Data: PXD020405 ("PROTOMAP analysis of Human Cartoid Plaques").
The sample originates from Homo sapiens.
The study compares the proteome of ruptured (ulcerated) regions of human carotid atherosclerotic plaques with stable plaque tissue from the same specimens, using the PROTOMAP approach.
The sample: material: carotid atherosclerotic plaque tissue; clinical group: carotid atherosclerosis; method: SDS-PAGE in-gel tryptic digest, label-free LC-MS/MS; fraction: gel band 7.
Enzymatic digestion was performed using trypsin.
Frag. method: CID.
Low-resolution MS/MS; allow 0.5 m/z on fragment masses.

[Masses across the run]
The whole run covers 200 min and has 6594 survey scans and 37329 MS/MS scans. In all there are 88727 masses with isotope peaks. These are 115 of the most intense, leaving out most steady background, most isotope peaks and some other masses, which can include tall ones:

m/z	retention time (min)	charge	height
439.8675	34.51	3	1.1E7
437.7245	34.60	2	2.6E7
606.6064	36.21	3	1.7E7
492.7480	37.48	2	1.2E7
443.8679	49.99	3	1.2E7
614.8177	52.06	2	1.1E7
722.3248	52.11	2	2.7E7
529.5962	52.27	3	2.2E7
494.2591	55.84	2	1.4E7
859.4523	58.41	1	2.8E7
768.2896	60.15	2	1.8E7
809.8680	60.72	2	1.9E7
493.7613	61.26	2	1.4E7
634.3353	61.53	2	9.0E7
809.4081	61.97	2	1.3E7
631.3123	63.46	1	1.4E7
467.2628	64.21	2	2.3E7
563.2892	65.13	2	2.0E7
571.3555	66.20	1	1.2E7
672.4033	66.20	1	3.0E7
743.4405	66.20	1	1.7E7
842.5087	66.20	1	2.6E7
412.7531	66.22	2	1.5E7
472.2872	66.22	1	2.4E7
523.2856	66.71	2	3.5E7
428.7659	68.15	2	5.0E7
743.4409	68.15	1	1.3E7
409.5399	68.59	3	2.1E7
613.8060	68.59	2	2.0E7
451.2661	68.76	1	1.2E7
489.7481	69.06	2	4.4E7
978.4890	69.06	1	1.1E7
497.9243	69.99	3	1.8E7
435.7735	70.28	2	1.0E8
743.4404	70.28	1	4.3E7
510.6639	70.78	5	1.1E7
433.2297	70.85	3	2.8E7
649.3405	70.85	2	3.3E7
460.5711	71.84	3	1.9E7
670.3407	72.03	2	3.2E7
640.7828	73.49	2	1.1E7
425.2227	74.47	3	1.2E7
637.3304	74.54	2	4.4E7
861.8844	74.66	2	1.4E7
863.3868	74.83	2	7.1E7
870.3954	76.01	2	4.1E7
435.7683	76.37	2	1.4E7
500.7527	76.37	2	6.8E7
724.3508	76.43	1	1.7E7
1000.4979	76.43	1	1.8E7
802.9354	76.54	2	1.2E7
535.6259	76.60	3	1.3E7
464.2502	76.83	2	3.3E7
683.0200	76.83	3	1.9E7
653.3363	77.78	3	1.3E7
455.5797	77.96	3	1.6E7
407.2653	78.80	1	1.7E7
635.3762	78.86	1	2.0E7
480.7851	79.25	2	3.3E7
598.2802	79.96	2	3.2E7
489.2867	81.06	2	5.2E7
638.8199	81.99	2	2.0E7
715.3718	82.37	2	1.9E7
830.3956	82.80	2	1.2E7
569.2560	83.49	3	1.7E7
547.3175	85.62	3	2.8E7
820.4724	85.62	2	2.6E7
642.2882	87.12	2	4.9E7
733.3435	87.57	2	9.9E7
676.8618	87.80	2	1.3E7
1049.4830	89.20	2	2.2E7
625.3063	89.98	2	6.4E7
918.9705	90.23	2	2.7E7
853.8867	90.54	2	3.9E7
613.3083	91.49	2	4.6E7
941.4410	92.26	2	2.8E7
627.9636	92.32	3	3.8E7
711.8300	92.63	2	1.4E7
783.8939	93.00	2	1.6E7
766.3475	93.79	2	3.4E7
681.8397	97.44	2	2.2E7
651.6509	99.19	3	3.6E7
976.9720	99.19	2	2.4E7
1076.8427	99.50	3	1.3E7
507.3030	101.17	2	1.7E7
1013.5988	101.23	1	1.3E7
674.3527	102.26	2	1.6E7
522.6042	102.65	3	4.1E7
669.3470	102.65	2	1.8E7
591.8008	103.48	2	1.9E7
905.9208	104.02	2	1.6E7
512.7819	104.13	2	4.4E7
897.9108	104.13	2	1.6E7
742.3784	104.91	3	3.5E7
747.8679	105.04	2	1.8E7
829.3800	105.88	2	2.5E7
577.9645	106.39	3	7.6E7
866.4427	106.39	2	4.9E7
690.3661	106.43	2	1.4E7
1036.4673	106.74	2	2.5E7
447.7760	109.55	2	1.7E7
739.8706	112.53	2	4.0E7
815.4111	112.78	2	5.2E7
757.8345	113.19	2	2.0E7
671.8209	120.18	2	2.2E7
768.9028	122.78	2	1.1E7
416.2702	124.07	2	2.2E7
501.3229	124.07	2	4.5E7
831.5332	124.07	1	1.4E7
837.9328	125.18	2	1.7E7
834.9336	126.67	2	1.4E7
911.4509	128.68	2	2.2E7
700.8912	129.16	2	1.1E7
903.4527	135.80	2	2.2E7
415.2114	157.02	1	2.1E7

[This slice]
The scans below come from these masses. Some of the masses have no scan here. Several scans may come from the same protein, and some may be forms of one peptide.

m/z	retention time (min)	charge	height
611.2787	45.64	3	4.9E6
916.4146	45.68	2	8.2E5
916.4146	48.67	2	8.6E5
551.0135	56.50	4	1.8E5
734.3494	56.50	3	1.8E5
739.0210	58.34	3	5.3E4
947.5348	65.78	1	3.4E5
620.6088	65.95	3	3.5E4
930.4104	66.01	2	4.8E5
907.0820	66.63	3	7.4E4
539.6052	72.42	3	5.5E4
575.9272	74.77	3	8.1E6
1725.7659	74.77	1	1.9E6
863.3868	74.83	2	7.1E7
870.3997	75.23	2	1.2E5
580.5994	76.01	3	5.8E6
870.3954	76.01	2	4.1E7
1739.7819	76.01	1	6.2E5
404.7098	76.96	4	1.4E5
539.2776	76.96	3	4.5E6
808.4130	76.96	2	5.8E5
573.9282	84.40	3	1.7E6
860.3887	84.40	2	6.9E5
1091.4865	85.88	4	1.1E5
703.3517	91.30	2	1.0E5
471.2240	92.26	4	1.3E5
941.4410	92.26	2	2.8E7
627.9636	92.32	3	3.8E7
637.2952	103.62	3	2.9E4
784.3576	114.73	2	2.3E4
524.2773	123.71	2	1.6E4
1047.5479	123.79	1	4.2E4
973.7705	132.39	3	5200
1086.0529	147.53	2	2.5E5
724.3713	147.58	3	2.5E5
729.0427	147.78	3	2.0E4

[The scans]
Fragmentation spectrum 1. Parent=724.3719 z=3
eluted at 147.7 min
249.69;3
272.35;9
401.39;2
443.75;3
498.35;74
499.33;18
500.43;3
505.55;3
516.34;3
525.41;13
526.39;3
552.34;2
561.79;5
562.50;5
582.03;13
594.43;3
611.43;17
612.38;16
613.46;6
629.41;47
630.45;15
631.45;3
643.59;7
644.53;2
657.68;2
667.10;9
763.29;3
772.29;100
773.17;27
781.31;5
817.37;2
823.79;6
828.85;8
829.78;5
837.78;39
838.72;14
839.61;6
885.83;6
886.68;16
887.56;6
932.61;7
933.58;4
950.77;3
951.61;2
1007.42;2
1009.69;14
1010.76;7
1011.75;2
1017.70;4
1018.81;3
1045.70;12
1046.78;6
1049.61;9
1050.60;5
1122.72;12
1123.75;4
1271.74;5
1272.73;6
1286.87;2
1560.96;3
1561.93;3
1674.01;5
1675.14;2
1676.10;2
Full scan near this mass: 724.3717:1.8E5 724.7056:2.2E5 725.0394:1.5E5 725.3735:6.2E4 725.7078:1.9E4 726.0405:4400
First choice: SAGWNIPIGLLYC(+57.02)DLPEPR
Match probability: 0.99
Also possible: n/a
Ions assigned:
272.35	y2
401.39	y3
443.75	y7(2+)
498.35	y4
505.55	b10(2+)
516.34	b5
525.41	y8(2+)
582.03	y9(2+)
594.43	y5-NH3
611.43	y5
629.41	b6
630.45	b6 isotope
643.59	b12(2+)
667.10	y11(2+)
772.29	y13(2+)
837.78	b15(2+)
950.77	b17(2+)
1007.42	y17(2+)
1009.69	b10
1010.76	b10 isotope
1049.61	y8
1050.60	y8 isotope
1122.72	b11
1123.75	b11 isotope
1560.96	b14
1561.93	b14 isotope
1674.01	b15
1675.14	b15 isotope

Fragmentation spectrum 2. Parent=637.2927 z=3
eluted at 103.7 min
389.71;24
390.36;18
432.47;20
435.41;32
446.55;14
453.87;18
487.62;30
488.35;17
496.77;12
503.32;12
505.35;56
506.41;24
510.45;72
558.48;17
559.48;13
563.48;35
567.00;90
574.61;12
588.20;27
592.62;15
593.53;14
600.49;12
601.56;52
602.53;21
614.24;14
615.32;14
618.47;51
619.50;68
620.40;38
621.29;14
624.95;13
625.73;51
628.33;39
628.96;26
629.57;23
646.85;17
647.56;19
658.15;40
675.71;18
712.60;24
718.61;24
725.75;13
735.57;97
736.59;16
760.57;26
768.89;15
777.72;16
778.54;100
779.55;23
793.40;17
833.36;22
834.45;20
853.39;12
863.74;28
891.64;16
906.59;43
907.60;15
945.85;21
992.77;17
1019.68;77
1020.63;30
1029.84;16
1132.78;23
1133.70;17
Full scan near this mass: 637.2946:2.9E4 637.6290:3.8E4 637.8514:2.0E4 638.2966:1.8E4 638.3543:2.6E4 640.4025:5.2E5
First choice: (+27.99)-ADRDQYELLC(+57.02)LDNTR
Match probability: 0.60
Also possible: n/a
Ions assigned:
390.36	y3
446.55	y7(2+)
453.87	b7(2+)
488.35	y4-NH3
505.35	y4
506.41	y4 isotope
510.45	b8(2+)
567.00	b9(2+)
600.49	y5-H2O
614.24	b5
618.47	y5
646.85	b10(2+)
778.54	y6
779.55	y6 isotope
891.64	y7
1019.68	b8
1020.63	b8 isotope
1132.78	b9

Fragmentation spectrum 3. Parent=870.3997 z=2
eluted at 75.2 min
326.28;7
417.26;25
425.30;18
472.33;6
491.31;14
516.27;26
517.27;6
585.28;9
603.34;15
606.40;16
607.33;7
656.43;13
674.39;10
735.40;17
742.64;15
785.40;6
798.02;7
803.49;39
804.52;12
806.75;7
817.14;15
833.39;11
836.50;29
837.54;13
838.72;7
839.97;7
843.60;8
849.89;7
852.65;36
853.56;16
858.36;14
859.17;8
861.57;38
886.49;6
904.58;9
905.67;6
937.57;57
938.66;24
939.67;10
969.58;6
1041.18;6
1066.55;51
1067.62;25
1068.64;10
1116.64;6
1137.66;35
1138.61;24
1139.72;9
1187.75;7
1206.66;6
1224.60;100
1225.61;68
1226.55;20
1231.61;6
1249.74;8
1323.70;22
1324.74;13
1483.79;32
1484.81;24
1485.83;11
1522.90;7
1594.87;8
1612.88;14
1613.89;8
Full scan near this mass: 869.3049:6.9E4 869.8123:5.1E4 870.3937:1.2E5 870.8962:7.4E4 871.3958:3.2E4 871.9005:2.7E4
First choice: unknown

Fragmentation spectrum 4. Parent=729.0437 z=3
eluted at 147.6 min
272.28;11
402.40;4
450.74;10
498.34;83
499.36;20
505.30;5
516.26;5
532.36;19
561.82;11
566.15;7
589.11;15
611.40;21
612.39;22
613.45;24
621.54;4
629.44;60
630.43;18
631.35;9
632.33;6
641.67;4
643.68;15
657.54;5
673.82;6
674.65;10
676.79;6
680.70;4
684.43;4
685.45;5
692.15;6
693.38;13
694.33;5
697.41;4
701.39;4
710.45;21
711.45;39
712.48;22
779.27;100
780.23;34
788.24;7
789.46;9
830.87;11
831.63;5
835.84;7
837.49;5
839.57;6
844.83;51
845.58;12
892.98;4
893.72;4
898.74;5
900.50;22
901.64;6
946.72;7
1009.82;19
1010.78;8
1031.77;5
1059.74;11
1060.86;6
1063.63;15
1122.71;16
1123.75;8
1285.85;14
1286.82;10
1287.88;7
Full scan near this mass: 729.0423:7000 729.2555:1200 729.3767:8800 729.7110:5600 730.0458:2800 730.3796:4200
First choice: no reliable match

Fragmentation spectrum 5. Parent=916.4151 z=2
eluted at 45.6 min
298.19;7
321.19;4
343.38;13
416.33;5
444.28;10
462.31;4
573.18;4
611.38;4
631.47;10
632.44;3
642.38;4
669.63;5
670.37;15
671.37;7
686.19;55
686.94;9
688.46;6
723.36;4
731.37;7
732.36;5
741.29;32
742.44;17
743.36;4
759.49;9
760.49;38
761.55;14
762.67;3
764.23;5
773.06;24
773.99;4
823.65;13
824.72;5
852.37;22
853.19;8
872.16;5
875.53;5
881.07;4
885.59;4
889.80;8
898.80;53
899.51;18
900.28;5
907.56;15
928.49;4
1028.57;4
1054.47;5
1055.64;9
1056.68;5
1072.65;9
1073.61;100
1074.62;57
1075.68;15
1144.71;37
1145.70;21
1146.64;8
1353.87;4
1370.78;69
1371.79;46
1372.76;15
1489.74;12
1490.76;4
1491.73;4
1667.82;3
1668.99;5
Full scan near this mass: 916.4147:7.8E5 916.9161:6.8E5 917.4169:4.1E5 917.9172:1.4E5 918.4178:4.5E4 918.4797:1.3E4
First choice: EGTC(+71.04)PEAPTDEC(+57.02)KPVK
Match probability: 0.90
Also possible: n/a
Ions assigned:
343.38	y3
444.28	b4-H2O
462.31	b4
631.47	y5
632.44	y5 isotope
670.37	b6-H2O
686.19	y12(2+)
688.46	b6
731.37	a7
741.29	b7-H2O
742.44	b7-H2O isotope
759.49	b7
760.49	y6
761.55	y6 isotope
773.06	y13(2+)
823.65	y14(2+)
852.37	y15(2+)
875.53	y7
907.56	parent-H2O(2+)
1054.47	b10-H2O
1055.64	y9-H2O
1072.65	b10
1073.61	y9
1074.62	y9 isotope
1144.71	y10
1145.70	y10 isotope
1353.87	y12-NH3
1370.78	y12
1371.79	y12 isotope
1489.74	b13
1490.76	b13 isotope
1667.82	b15-H2O

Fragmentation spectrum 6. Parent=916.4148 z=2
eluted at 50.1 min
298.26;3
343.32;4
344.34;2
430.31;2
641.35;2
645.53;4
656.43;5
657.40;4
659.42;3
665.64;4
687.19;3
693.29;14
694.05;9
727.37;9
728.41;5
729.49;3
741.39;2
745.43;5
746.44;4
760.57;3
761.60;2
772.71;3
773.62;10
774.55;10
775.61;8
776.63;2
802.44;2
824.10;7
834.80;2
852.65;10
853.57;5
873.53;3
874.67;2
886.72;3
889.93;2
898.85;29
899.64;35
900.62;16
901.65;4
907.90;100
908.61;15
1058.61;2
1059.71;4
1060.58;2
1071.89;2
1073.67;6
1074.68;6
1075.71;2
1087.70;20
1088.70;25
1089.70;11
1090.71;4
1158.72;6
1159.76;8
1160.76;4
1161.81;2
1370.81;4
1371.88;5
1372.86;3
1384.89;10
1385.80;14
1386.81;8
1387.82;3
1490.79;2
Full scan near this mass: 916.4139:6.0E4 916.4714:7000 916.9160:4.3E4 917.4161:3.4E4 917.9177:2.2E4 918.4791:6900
First choice: EGTC(+57.02)PEAPTDEC(+57.02)K(+14.02)PVK
Match probability: 0.25
Also possible: EGTC(+57.02)PEAPTDE(+14.02)C(+57.02)KPVK (prob. 0.15)
The fragments leave the site open.
Ions assigned (best match):
343.32	y3
430.31	b4-H2O
645.53	y5
656.43	b6-H2O
693.29	y12(2+)
727.37	b7-H2O
745.43	b7
774.55	y6
907.90	parent-H2O(2+)
1058.61	b10
1087.70	y9
1158.72	y10
1384.89	y12

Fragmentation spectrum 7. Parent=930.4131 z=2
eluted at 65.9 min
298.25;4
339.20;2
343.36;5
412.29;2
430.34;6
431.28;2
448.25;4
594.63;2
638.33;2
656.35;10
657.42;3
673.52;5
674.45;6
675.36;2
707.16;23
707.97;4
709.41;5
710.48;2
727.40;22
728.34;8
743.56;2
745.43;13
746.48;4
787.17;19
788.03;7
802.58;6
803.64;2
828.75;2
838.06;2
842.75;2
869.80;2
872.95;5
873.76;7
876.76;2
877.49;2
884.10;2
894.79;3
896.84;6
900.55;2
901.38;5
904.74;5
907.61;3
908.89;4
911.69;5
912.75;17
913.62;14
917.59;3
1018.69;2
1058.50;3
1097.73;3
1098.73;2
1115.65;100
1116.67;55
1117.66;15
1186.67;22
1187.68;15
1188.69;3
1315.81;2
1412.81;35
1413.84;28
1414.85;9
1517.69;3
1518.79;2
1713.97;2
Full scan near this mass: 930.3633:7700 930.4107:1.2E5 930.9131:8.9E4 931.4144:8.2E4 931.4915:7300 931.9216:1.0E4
Relative to scan 5, this peptide measures about 28.00 Da heavier. Shared peaks include scan 5's y3. Moved by the same mass, divided by the ion's charge: scan 5's b13 to 1517.69, y13(2+) to 787.17.
First choice: EGTC(+57.02)PEAPTDEC(+57.02)K(+42.01)PVK
Match probability: 0.90
Also possible: n/a
Ions assigned:
343.36	y3
430.34	b4-H2O
448.25	b4
656.35	b6-H2O
657.42	b6-H2O isotope
673.52	y5
674.45	b6
675.36	b6 isotope
707.16	y12(2+)
727.40	b7-H2O
728.34	b7-H2O isotope
745.43	b7
746.48	b7 isotope
787.17	y13(2+)
802.58	y6
803.64	y6 isotope
900.55	y7-NH3
917.59	y7
1018.69	y8
1058.50	b10
1097.73	y9-H2O
1115.65	y9
1116.67	y9 isotope
1186.67	y10
1187.68	y10 isotope
1412.81	y12
1413.84	y12 isotope
1517.69	b13
1518.79	b13 isotope

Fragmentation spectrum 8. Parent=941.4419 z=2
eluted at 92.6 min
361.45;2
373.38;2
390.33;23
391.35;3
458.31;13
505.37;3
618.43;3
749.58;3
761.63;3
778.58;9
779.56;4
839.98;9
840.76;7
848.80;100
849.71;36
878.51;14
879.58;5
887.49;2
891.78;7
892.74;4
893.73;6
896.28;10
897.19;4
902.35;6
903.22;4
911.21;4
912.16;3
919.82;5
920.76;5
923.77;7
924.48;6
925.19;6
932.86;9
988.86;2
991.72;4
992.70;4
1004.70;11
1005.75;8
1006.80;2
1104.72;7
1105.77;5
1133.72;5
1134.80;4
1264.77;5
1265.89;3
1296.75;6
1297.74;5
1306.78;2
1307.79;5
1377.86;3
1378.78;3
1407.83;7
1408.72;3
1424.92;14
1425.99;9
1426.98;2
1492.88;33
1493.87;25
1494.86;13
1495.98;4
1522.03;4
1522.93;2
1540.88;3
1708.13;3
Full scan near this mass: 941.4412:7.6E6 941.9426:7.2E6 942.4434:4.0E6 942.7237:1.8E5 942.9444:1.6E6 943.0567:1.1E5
First choice: ADRDQYELLC(+57.02)LDNTR
Match probability: 0.99
Also possible: n/a
Ions assigned:
373.38	y3-NH3
390.33	y3
391.35	y3 isotope
458.31	b4
505.37	y4
618.43	y5
749.58	b6
778.58	y6
779.56	y6 isotope
848.80	y13(2+)
878.51	b7
879.58	b7 isotope
932.86	parent-H2O(2+)
991.72	b8
1004.70	y8
1005.75	y8 isotope
1104.72	b9
1105.77	b9 isotope
1133.72	y9
1134.80	y9 isotope
1264.77	b10
1265.89	b10 isotope
1296.75	y10
1297.74	y10 isotope
1377.86	b11
1378.78	b11 isotope
1407.83	y11-NH3
1408.72	y11-NH3 isotope
1424.92	y11
1425.99	y11 isotope
1492.88	b12
1493.87	b12 isotope

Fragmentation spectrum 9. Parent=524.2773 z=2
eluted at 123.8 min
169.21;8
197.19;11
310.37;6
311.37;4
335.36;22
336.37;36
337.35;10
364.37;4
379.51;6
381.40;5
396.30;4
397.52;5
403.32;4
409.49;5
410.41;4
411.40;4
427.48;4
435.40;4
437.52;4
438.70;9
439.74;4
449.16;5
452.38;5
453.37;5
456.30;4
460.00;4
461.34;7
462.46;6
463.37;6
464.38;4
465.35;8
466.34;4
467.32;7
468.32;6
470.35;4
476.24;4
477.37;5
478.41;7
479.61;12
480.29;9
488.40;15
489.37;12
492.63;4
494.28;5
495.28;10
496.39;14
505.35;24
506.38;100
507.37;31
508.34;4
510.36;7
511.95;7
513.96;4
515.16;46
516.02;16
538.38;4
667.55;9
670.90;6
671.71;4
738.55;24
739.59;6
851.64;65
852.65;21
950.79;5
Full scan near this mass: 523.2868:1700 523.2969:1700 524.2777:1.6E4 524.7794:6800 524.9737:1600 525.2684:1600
First choice: PVLAENYNK
Match probability: 0.95
Also possible: n/a
Ions assigned:
169.21	a2
197.19	b2
310.37	b3
381.40	b4
510.36	b5
515.16	parent-H2O(2+)
538.38	y4
667.55	y5
738.55	y6
739.59	y6 isotope
851.64	y7
852.65	y7 isotope
950.79	y8

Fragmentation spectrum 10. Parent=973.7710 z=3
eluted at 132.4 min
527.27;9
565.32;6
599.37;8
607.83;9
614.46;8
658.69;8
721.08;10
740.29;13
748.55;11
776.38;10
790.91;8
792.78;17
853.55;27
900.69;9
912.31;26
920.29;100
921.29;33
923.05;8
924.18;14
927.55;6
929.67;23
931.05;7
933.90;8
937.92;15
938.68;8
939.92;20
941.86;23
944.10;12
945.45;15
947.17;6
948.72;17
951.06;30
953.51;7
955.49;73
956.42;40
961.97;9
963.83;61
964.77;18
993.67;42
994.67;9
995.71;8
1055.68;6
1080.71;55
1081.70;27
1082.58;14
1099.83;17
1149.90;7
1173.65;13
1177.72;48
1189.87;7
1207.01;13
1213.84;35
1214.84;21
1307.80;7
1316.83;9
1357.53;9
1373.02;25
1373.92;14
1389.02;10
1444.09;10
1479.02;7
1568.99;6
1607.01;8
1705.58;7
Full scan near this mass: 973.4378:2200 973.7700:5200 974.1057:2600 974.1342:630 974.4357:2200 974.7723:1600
First choice: DPALC(+57.02)C(+57.02)YLSPGDEQVNC(+57.02)FNINYLR picked at isotope +1
Match probability: 0.35
Also possible: DPALC(+57.02)C(+57.02)YLSPGDEQVN(+0.98)C(+57.02)FNINYLR (prob. 0.25)
Ions assigned (best match):
721.08	y11(2+)
740.29	b13(2+)
792.78	y6
853.55	b15(2+)
920.29	y15(2+)
963.83	y16(2+)
993.67	b8
994.67	b8 isotope
1080.71	b9
1081.70	b9 isotope
1099.83	y8
1177.72	b10 or b20(2+)
1213.84	y9
1214.84	y9 isotope
1373.02	b23(2+)
1607.01	b14

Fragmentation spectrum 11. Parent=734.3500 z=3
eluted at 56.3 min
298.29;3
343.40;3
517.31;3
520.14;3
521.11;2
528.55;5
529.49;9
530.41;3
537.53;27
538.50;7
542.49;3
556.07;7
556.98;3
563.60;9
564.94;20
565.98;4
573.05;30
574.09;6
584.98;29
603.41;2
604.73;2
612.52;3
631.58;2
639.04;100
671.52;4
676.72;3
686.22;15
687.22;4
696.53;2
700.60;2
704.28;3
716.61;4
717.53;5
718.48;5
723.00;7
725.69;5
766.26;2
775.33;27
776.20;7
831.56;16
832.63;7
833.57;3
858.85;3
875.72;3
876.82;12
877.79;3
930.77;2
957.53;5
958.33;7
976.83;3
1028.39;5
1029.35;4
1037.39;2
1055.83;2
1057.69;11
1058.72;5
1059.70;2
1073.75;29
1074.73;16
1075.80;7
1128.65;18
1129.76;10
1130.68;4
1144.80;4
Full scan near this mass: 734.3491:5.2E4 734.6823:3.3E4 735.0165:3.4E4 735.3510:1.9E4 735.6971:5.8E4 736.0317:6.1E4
Against scan 5, the neutral mass is about 369.21 Da heavier. The peaks in common include scan 5's y3, y5, y7, y9, y10 and y12(2+). Shifted by that mass: scan 5's b4 to 831.56 (b7 here), b6 to 1057.69 (b9 here), b7 to 1128.65 (b10 here).
First choice: NLREGTC(+57.02)PEAPTDEC(+57.02)KPVK
Match probability: 0.99
Also possible: n/a
Ions assigned:
343.40	y3
529.49	b9(2+)
537.53	y9(2+)
564.94	b10(2+)
573.05	y10(2+)
631.58	y5
671.52	b6
686.22	y12(2+)
831.56	b7
832.63	b7 isotope
875.72	y7
1057.69	b9
1058.72	b9 isotope
1073.75	y9
1074.73	y9 isotope
1128.65	b10
1129.76	b10 isotope
1144.80	y10

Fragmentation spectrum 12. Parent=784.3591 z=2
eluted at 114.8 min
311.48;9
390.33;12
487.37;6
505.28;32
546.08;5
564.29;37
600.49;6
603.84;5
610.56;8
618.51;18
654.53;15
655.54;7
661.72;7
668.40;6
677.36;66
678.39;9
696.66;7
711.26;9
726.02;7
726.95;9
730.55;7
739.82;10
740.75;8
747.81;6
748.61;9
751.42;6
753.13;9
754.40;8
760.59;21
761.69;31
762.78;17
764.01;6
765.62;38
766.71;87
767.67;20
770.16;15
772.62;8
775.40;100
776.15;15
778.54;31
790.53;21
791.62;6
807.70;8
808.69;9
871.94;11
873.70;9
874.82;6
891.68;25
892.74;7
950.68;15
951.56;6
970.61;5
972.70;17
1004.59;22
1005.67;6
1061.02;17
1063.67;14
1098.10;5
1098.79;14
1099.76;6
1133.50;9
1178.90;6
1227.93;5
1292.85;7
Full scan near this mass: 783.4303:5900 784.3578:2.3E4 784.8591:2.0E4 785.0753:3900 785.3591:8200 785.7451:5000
Compared with scan 8, this peptide measures about 314.17 Da lighter. The peaks in common include scan 8's y3, y4, y5, y6, y8 and y9. Moved by the same mass: that scan's b7 to 564.29 (b4 here), b8 to 677.36 (b5 here), b9 to 790.53 (b6 here), b10 to 950.68 (b7 here), b11 to 1063.67 (b8 here).
First choice: (+27.99)-DQYELLC(+57.02)LDNTR
Match probability: 0.85
Also possible: n/a
Ions assigned:
390.33	y3
487.37	y4-H2O
505.28	y4
564.29	b4
600.49	y5-H2O
618.51	y5
677.36	b5
678.39	b5 isotope
772.62	b6-H2O
775.40	parent-H2O(2+)
778.54	y6
790.53	b6
791.62	b6 isotope
891.68	y7
892.74	y7 isotope
950.68	b7
951.56	b7 isotope
1004.59	y8
1005.67	y8 isotope
1063.67	b8
1133.50	y9
1178.90	b9
1292.85	b10

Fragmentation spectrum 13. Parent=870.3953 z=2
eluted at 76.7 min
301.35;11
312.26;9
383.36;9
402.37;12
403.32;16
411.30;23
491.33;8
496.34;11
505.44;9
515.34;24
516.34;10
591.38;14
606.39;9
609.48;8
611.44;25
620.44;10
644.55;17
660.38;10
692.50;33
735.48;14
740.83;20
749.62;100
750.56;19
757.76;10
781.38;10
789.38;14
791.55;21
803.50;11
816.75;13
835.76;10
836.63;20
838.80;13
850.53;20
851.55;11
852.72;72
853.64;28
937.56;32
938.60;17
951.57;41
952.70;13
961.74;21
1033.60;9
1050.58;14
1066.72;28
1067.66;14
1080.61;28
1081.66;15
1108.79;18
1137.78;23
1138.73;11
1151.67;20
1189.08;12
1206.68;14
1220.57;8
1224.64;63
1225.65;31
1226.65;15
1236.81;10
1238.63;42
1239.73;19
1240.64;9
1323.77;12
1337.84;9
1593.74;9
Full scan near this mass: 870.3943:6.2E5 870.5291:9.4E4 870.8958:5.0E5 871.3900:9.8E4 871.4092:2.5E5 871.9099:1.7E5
First choice: IEC(+57.02)VSAETTEDC(+71.04)IAK
Match probability: 0.70
Also possible: n/a
Ions assigned:
403.32	b3
505.44	y4
620.44	y5
660.38	b6
749.62	y13(2+) or y6
789.38	b7
850.53	y7
851.55	y7 isotope
951.57	y8
952.70	y8 isotope
1080.61	y9
1081.66	y9 isotope
1151.67	y10
1238.63	y11
1239.73	y11 isotope
1337.84	y12
1593.74	b14

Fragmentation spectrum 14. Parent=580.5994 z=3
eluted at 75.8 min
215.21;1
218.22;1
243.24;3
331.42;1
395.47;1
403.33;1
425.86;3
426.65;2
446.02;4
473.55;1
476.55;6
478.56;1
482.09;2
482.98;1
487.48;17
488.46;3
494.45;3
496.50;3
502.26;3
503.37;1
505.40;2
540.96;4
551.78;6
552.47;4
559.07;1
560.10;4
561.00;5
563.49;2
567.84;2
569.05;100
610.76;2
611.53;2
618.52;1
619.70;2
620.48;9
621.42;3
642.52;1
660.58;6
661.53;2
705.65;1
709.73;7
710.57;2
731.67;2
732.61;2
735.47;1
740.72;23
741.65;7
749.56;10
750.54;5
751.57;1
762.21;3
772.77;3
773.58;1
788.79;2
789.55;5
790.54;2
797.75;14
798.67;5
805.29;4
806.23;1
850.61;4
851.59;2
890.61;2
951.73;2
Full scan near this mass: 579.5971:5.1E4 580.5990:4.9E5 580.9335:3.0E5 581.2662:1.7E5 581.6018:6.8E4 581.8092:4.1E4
First choice: IEC(+57.02)VSAETTEDC(+71.04)IAK
Match probability: 0.90
Also possible: n/a
Ions assigned:
243.24	b2
425.86	y7(2+)
446.02	b8(2+)
476.55	y8(2+)
487.48	y4-H2O or b9-H2O(2+)
496.50	b9(2+)
502.26	b4
503.37	b4 isotope
540.96	y9(2+)
561.00	b10(2+)
620.48	y5
621.42	y5 isotope
740.72	y13-H2O(2+)
749.56	y6
750.54	y6 isotope
762.21	b13(2+)
789.55	b7
790.54	b7 isotope
797.75	b14(2+)
850.61	y7
851.59	y7 isotope

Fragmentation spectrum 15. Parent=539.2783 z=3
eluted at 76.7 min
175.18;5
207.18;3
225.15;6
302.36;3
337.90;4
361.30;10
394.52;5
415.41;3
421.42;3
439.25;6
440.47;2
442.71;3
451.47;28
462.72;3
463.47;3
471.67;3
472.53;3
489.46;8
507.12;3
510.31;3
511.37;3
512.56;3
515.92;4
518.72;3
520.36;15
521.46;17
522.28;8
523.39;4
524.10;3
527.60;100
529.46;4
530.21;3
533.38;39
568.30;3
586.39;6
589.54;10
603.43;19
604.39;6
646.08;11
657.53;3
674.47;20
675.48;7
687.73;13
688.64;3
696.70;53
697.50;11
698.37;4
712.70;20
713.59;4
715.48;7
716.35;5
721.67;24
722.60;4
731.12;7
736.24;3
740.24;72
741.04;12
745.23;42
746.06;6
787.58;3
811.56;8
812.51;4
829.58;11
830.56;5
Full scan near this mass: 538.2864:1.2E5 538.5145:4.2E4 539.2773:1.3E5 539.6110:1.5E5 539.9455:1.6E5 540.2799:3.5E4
First choice: HSTIFENLANKADR
Match probability: 0.99
Also possible: n/a
Ions assigned:
175.18	y1
207.18	b2-H2O
225.15	b2
361.30	y3
394.52	y7(2+)
415.41	b7(2+)
439.25	b4
451.47	y8(2+)
489.46	y4
515.92	y9(2+)
533.38	parent-H2O(3+)
589.54	y10(2+)
603.43	y5
604.39	y5 isotope
646.08	y11(2+)
674.47	y6
675.48	y6 isotope
696.70	y12(2+)
712.70	b13-H2O(2+)
715.48	b6
721.67	b13(2+)
740.24	y13(2+)
787.58	y7
829.58	b7
830.56	b7 isotope

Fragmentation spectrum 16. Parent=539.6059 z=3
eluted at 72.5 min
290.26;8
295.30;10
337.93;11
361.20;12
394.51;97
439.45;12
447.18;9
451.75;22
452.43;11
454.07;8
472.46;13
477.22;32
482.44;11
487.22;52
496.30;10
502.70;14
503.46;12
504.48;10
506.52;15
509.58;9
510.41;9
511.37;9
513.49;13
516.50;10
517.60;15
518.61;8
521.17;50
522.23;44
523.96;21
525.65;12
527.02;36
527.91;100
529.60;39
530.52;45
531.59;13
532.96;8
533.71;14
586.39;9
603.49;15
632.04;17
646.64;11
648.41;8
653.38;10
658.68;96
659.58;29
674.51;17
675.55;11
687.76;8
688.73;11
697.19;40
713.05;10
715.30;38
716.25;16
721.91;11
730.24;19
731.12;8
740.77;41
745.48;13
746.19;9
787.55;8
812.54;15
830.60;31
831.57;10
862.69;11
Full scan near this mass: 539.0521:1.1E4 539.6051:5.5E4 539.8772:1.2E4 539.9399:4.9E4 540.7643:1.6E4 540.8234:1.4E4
Relative to scan 15, this peptide measures about 0.98 Da heavier. Shared peaks include that scan's b6, b13(2+), y3, y5, y6, y7, y7(2+) and y12(2+).
First choice: HSTIFEN(+0.98)LANKADR
Match probability: 0.98
Also possible: n/a
Ions assigned:
290.26	y2
361.20	y3
394.51	y7(2+)
439.45	b4
472.46	b8(2+) or y4-NH3
516.50	y9(2+)
586.39	b5
603.49	y5
646.64	y11(2+)
674.51	y6
697.19	y12(2+)
715.30	b6
716.25	b6 isotope
721.91	b13(2+)
740.77	y13(2+)
787.55	y7
830.60	b7
831.57	b7 isotope

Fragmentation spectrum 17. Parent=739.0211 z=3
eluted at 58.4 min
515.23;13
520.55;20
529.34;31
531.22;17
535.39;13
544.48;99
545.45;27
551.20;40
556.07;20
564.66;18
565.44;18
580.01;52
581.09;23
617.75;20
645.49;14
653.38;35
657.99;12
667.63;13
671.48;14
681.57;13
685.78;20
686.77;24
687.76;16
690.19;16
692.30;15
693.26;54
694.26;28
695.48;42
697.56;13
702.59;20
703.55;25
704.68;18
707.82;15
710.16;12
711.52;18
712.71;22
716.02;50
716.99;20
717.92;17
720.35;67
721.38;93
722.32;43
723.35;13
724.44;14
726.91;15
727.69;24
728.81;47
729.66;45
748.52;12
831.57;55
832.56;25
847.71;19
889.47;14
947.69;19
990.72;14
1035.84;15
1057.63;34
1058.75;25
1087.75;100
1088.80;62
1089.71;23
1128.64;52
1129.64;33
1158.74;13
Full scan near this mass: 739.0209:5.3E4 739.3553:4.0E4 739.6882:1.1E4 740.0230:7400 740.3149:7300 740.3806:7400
First choice: NLREGTC(+57.02)PEAPTDEC(+57.02)K(+14.02)PVK
Match probability: 0.20
Also possible: NLREGTC(+57.02)PEAPTDE(+14.02)C(+57.02)KPVK (prob. 0.10)
The fragments leave the site open.
Ions assigned (best match):
529.34	b9(2+)
544.48	y9(2+)
580.01	y10(2+)
645.49	y5
671.48	b6
693.26	y12(2+)
721.38	b13(2+)
831.57	b7
832.56	b7 isotope
889.47	y7
990.72	y8
1057.63	b9
1058.75	b9 isotope
1087.75	y9
1088.80	y9 isotope
1128.64	b10
1129.64	b10 isotope
1158.74	y10

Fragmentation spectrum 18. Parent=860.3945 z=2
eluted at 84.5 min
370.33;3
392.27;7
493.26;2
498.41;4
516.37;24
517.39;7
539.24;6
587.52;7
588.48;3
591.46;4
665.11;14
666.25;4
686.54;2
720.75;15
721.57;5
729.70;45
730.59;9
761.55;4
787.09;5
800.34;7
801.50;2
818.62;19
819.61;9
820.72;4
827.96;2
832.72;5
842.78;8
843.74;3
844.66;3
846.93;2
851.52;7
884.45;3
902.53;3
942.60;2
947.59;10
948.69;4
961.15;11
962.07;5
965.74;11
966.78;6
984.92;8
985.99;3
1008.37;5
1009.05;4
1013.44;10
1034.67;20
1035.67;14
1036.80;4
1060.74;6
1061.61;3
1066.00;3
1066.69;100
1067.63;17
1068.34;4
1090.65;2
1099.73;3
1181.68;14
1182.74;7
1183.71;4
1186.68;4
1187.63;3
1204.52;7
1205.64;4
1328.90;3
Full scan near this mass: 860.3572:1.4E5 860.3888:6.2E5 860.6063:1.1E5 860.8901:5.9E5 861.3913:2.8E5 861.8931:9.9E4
First choice: FDEFFSEGC(+71.04)APGSKK
Match probability: 0.90
Also possible: n/a
Ions assigned:
392.27	b3
498.41	y5-H2O
516.37	y5
517.39	y5 isotope
539.24	b4
587.52	y6
588.48	y6 isotope
665.11	y12(2+)
686.54	b5
729.70	y13(2+)
761.55	y7
818.62	y8
819.61	y8 isotope
884.45	b7-H2O
902.53	b7
947.59	y9
948.69	y9 isotope
1034.67	y10
1035.67	y10 isotope
1181.68	y11
1182.74	y11 isotope
1186.68	b10-H2O
1187.63	b10-H2O isotope
1204.52	b10
1205.64	b10 isotope

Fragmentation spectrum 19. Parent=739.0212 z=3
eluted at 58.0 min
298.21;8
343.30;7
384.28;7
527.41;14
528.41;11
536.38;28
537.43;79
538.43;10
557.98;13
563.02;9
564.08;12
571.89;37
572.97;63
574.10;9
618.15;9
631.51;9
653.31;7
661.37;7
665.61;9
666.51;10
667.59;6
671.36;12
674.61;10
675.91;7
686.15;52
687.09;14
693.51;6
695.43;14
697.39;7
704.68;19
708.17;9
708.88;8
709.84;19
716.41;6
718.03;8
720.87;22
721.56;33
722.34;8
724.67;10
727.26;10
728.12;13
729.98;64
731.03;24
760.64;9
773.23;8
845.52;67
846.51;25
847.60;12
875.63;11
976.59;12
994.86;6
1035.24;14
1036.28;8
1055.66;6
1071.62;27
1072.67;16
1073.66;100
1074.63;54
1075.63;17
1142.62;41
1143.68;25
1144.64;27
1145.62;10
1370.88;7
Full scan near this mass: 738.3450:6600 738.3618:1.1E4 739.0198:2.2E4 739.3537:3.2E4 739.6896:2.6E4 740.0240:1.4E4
Compared with scan 11, this peptide measures about 14.01 Da heavier. Shared peaks include that scan's y3, y5, y7, y9, y9(2+), y10, y10(2+) and y12(2+). Shifted by that mass, divided by the ion's charge: scan 11's b7 to 845.52, b9 to 1071.62, b9(2+) to 536.38, b10 to 1142.62, b10(2+) to 571.89.
First choice: NLRE(+14.02)GTC(+57.02)PEAPTDEC(+57.02)KPVK
Match probability: 0.60
Also possible: NLR(+14.02)EGTC(+57.02)PEAPTDEC(+57.02)KPVK (prob. 0.25)
The fragments leave the site open.
Ions assigned (best match):
343.30	y3
384.28	b3
527.41	b4
536.38	b9(2+)
537.43	y9(2+)
563.02	b10-H2O(2+)
564.08	y10-H2O(2+) or y15(3+)
571.89	b10(2+)
572.97	y10(2+)
631.51	y5
686.15	y12(2+)
760.64	y6
845.52	b7
846.51	b7 isotope
875.63	y7
976.59	y8
994.86	y17(2+)
1035.24	b18(2+)
1055.66	y9-H2O
1071.62	b9
1072.67	b9 isotope
1073.66	y9
1074.63	y9 isotope
1142.62	b10
1143.68	b10 isotope
1144.64	y10
1145.62	y10 isotope
1370.88	y12

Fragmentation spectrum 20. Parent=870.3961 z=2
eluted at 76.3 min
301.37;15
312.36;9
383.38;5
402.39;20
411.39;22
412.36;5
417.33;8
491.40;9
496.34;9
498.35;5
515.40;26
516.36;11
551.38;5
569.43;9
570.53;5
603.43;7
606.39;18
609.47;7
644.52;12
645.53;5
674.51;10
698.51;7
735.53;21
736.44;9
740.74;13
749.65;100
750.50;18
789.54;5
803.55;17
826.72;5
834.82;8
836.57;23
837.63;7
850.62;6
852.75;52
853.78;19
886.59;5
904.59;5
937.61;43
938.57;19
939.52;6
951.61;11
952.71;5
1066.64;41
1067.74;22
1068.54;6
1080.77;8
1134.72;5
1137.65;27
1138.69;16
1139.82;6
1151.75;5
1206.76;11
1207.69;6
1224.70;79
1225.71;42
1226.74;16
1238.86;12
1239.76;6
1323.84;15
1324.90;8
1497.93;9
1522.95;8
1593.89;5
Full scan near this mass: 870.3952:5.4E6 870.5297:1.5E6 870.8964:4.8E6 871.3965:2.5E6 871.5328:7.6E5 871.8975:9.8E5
First choice: IEC(+71.04)VSAETTEDC(+57.02)IAK
Match probability: 0.90
Also possible: n/a
Ions assigned:
417.33	b3
491.40	y4
498.35	b4-H2O
569.43	y10(2+)
603.43	b5
606.39	y5
674.51	b6
735.53	y6
736.44	y6 isotope
740.74	y13-H2O(2+)
749.65	y13(2+)
803.55	b7
836.57	y7
837.63	y7 isotope
886.59	b8-H2O
904.59	b8
937.61	y8
938.57	y8 isotope
1066.64	y9
1067.74	y9 isotope
1134.72	b10
1137.65	y10
1138.69	y10 isotope
1206.76	y11-H2O
1224.70	y11
1225.71	y11 isotope
1323.84	y12
1324.90	y12 isotope
1497.93	y13
1522.95	b13
1593.89	b14

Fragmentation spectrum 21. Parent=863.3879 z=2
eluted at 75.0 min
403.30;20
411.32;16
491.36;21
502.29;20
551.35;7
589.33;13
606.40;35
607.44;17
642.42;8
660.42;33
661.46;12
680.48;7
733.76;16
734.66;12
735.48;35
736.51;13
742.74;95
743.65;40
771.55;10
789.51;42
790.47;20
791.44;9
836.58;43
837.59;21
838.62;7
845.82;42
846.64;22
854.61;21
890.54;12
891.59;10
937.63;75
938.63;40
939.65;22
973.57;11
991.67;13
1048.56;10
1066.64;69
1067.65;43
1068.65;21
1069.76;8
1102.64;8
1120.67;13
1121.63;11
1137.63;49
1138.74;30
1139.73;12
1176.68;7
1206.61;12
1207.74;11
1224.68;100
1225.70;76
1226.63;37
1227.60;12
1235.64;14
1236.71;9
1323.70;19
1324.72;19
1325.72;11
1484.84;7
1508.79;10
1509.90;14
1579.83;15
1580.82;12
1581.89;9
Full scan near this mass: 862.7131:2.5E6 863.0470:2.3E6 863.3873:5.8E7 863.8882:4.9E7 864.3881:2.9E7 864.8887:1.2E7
Relative to scan 14, this peptide measures about 14.02 Da lighter. Shared peaks include that scan's b4 and b7. Shifted by that mass: that scan's y5 to 606.40, y6 to 735.48, y7 to 836.58.
First choice: IEC(+57.02)VSAETTEDC(+57.02)IAK
Match probability: 0.99
Also possible: n/a
Ions assigned:
403.30	b3
491.36	y4
502.29	b4
589.33	b5
606.40	y5
607.44	y5 isotope
642.42	b6-H2O
660.42	b6
661.46	b6 isotope
735.48	y6
736.51	y6 isotope
742.74	y13(2+)
771.55	b7-H2O
789.51	b7
790.47	b7 isotope
836.58	y7
837.59	y7 isotope
854.61	parent-H2O(2+)
890.54	b8
937.63	y8
938.63	y8 isotope
973.57	b9-H2O
991.67	b9
1048.56	y9-H2O
1066.64	y9
1067.65	y9 isotope
1102.64	b10-H2O
1120.67	b10
1121.63	b10 isotope
1137.63	y10
1138.74	y10 isotope
1206.61	y11-H2O
1207.74	y11-H2O isotope
1224.68	y11
1225.70	y11 isotope
1235.64	b11
1236.71	b11 isotope
1323.70	y12
1324.72	y12 isotope
1508.79	b13
1579.83	b14
1580.82	b14 isotope

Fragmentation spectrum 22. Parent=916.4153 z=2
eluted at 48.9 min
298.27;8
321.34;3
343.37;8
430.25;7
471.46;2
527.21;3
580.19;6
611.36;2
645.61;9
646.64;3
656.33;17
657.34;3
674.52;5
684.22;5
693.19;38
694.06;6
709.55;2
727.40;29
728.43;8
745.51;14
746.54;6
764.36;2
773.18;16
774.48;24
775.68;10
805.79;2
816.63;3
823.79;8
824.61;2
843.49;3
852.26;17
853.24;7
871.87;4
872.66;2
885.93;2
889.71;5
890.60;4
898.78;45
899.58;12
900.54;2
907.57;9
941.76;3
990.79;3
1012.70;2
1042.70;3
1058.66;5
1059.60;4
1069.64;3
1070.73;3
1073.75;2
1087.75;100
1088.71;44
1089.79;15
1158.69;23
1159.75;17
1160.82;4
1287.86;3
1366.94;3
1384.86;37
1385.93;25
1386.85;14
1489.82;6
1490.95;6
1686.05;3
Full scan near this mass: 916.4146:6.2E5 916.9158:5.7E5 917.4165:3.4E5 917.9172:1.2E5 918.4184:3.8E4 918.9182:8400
Same precursor as scan 5, but 3 min later. A modification may sit on another residue here, which would move the fragments between the two sites. The peaks in common include that scan's b13, y3, y13(2+), y14(2+) and y15(2+).
First choice: EGTC(+57.02)PEAPTDEC(+71.04)KPVK
Match probability: 0.90
Also possible: n/a
Ions assigned:
343.37	y3
430.25	b4-H2O
471.46	y4
527.21	b5-H2O
580.19	y10(2+)
645.61	y5
646.64	y5 isotope
656.33	b6-H2O
657.34	b6-H2O isotope
674.52	b6
693.19	y12(2+)
727.40	b7-H2O
728.43	b7-H2O isotope
745.51	b7
746.54	b7 isotope
773.18	y13(2+)
774.48	y6
775.68	y6 isotope
823.79	y14(2+)
852.26	y15(2+)
889.71	y7
890.60	y7 isotope
907.57	parent-H2O(2+)
990.79	y8
1058.66	b10
1069.64	y9-H2O
1087.75	y9
1088.71	y9 isotope
1158.69	y10
1159.75	y10 isotope
1287.86	y11
1366.94	y12-H2O
1384.86	y12
1385.93	y12 isotope
1489.82	b13
1490.95	b13 isotope

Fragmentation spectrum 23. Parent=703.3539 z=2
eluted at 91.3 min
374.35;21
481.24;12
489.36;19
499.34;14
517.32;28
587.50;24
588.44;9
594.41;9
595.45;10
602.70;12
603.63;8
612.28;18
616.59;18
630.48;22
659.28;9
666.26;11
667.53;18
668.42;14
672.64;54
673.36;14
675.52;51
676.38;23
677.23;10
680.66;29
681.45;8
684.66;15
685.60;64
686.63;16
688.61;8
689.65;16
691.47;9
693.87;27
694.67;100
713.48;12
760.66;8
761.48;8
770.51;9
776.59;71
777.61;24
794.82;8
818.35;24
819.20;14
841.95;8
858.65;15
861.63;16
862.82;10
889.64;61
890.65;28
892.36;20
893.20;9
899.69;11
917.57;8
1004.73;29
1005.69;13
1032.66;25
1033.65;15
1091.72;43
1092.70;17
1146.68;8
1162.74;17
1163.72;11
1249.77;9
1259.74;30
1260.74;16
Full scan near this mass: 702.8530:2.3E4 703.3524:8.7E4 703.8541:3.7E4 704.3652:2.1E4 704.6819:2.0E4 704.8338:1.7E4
First choice: K(+27.99)SASDLTWDNLK
Match probability: 0.50
Also possible: (+27.99)-KSASDLTWDNLK (prob. 0.30); KS(+27.99)ASDLTWDNLK (prob. 0.05)
The fragments leave the site open.
Ions assigned (best match):
374.35	y3
489.36	y4 or a5
499.34	b5-H2O
517.32	b5
630.48	b6
675.52	y5
676.38	y5 isotope
694.67	parent-H2O(2+)
713.48	b7-H2O
776.59	y6
777.61	y6 isotope
889.64	y7
890.65	y7 isotope
917.57	b8
1004.73	y8
1005.69	y8 isotope
1032.66	b9
1033.65	b9 isotope
1091.72	y9
1092.70	y9 isotope
1146.68	b10
1162.74	y10
1163.72	y10 isotope
1249.77	y11
1259.74	b11
1260.74	b11 isotope

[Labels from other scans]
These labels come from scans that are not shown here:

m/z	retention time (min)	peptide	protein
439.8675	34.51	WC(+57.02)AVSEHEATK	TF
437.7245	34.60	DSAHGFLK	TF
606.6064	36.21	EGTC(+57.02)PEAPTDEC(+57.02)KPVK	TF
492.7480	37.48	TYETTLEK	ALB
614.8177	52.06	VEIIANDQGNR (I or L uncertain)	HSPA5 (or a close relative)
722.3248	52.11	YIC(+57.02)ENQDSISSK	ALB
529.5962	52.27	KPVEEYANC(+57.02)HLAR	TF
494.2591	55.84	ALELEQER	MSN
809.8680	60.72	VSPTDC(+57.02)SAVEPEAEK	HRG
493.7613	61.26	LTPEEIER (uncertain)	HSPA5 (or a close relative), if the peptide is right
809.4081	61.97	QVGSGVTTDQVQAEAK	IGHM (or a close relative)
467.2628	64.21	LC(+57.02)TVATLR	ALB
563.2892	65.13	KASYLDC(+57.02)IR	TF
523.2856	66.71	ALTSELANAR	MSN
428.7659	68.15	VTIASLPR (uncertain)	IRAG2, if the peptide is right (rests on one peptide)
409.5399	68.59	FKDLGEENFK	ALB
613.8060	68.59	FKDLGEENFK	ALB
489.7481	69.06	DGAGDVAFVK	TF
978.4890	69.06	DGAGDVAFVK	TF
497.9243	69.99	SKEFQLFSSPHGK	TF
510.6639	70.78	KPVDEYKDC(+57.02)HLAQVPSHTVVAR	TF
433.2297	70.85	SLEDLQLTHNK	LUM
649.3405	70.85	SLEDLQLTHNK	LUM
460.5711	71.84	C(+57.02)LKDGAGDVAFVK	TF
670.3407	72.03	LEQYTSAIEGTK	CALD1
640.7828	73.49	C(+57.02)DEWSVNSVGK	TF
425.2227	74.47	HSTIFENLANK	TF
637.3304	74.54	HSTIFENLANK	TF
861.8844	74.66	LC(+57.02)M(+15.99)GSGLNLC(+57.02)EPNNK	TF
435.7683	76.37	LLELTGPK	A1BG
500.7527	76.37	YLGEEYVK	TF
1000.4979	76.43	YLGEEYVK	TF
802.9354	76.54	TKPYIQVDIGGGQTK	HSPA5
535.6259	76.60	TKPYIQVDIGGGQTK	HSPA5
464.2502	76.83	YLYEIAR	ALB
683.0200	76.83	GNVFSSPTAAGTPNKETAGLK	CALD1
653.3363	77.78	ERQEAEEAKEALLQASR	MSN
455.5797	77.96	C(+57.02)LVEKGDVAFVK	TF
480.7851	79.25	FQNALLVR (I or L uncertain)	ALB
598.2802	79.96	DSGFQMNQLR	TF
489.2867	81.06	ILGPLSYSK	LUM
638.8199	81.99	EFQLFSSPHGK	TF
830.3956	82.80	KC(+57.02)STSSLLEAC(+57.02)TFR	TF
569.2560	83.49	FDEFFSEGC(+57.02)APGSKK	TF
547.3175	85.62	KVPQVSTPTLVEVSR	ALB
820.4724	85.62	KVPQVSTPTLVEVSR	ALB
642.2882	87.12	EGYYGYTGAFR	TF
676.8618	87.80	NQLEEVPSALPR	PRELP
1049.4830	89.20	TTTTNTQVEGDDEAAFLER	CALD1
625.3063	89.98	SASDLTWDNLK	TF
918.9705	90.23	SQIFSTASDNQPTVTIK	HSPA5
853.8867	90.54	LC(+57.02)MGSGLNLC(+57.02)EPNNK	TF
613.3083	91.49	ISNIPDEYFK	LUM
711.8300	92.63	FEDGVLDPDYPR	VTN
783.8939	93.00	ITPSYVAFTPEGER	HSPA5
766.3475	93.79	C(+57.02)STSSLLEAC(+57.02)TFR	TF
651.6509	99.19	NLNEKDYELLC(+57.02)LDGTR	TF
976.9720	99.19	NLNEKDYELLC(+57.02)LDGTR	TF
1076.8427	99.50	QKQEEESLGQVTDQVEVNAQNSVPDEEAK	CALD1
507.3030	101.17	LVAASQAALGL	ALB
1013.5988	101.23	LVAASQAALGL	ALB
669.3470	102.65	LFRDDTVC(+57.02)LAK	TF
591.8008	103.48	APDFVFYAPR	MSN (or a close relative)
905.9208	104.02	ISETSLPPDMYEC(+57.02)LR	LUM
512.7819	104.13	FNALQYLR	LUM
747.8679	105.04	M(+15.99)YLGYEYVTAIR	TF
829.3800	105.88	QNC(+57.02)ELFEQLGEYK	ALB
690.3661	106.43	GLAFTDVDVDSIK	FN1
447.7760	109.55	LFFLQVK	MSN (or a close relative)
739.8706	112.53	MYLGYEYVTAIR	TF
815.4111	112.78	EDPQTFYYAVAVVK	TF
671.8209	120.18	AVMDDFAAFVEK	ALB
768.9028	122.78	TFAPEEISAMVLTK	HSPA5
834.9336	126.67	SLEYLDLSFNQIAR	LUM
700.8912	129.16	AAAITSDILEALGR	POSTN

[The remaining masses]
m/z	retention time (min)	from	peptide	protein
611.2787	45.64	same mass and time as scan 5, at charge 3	EGTC(+71.04)PEAPTDEC(+57.02)KPVK	TF
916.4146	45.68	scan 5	EGTC(+71.04)PEAPTDEC(+57.02)KPVK	TF
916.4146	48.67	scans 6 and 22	EGTC(+57.02)PEAPTDEC(+71.04)KPVK	TF
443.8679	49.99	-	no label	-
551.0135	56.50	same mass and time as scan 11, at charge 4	NLREGTC(+57.02)PEAPTDEC(+57.02)KPVK	TF
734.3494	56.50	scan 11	NLREGTC(+57.02)PEAPTDEC(+57.02)KPVK	TF
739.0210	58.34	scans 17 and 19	NLRE(+14.02)GTC(+57.02)PEAPTDEC(+57.02)KPVK (site uncertain)	TF
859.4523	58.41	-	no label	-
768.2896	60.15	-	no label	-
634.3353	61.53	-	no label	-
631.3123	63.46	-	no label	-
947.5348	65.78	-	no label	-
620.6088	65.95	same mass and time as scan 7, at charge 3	EGTC(+57.02)PEAPTDEC(+57.02)K(+42.01)PVK	TF
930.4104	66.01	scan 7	EGTC(+57.02)PEAPTDEC(+57.02)K(+42.01)PVK	TF
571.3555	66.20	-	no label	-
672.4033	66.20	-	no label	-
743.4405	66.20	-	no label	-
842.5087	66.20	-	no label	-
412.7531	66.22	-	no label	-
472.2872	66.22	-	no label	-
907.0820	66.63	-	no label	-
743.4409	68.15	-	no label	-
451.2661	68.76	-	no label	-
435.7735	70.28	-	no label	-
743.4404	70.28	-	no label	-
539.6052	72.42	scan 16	HSTIFEN(+0.98)LANKADR	TF
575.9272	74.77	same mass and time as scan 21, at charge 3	IEC(+57.02)VSAETTEDC(+57.02)IAK	TF
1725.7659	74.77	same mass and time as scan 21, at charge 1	IEC(+57.02)VSAETTEDC(+57.02)IAK	TF
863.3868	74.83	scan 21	IEC(+57.02)VSAETTEDC(+57.02)IAK	TF
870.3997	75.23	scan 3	no label	-
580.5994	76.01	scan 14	IEC(+57.02)VSAETTEDC(+71.04)IAK	TF
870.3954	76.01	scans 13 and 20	IEC(+71.04)VSAETTEDC(+57.02)IAK	TF
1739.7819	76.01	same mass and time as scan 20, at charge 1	IEC(+71.04)VSAETTEDC(+57.02)IAK	TF
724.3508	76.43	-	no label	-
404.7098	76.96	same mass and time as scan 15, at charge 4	HSTIFENLANKADR	TF
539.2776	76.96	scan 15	HSTIFENLANKADR	TF
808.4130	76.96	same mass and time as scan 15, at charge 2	HSTIFENLANKADR	TF
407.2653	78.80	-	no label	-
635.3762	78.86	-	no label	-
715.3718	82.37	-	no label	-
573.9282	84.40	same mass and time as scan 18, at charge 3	FDEFFSEGC(+71.04)APGSKK	TF
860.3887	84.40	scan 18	FDEFFSEGC(+71.04)APGSKK	TF
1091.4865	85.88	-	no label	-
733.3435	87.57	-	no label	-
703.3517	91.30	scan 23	K(+27.99)SASDLTWDNLK (site uncertain)	TF
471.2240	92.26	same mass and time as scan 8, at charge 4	ADRDQYELLC(+57.02)LDNTR	TF
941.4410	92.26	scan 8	ADRDQYELLC(+57.02)LDNTR	TF
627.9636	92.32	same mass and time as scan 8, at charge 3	ADRDQYELLC(+57.02)LDNTR	TF
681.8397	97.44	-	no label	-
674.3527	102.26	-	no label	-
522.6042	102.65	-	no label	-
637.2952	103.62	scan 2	(+27.99)-ADRDQYELLC(+57.02)LDNTR (uncertain)	TF, if the peptide is right
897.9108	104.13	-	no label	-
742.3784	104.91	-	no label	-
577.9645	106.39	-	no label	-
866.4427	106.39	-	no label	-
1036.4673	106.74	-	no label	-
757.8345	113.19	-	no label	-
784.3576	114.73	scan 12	(+27.99)-DQYELLC(+57.02)LDNTR	TF
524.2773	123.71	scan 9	PVLAENYNK	TF
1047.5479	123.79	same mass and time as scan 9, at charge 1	PVLAENYNK	TF
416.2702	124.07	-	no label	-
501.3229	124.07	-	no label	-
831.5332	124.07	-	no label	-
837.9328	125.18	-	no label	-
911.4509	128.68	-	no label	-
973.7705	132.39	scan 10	DPALC(+57.02)C(+57.02)YLSPGDEQVNC(+57.02)FNINYLR picked at isotope +1 (only a guess)	ECM1, if the peptide is right
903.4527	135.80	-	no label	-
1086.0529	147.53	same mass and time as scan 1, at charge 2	SAGWNIPIGLLYC(+57.02)DLPEPR	TF
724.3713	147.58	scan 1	SAGWNIPIGLLYC(+57.02)DLPEPR	TF
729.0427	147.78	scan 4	no label	-
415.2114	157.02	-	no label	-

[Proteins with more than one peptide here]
- Scans 1, 5, 7, 8, 9, 11, 12, 14, 15, 16, 18, 19, 20, 21, 22 and 23: 10 peptides of Serotransferrin (TF, P02787). These scans cover residues 144-162, 226-251, 344-362, 385-399, 425-433, 453-464 and 495-509 of its 698 residues. Scans 2, 6, 13 and 17 may belong here too.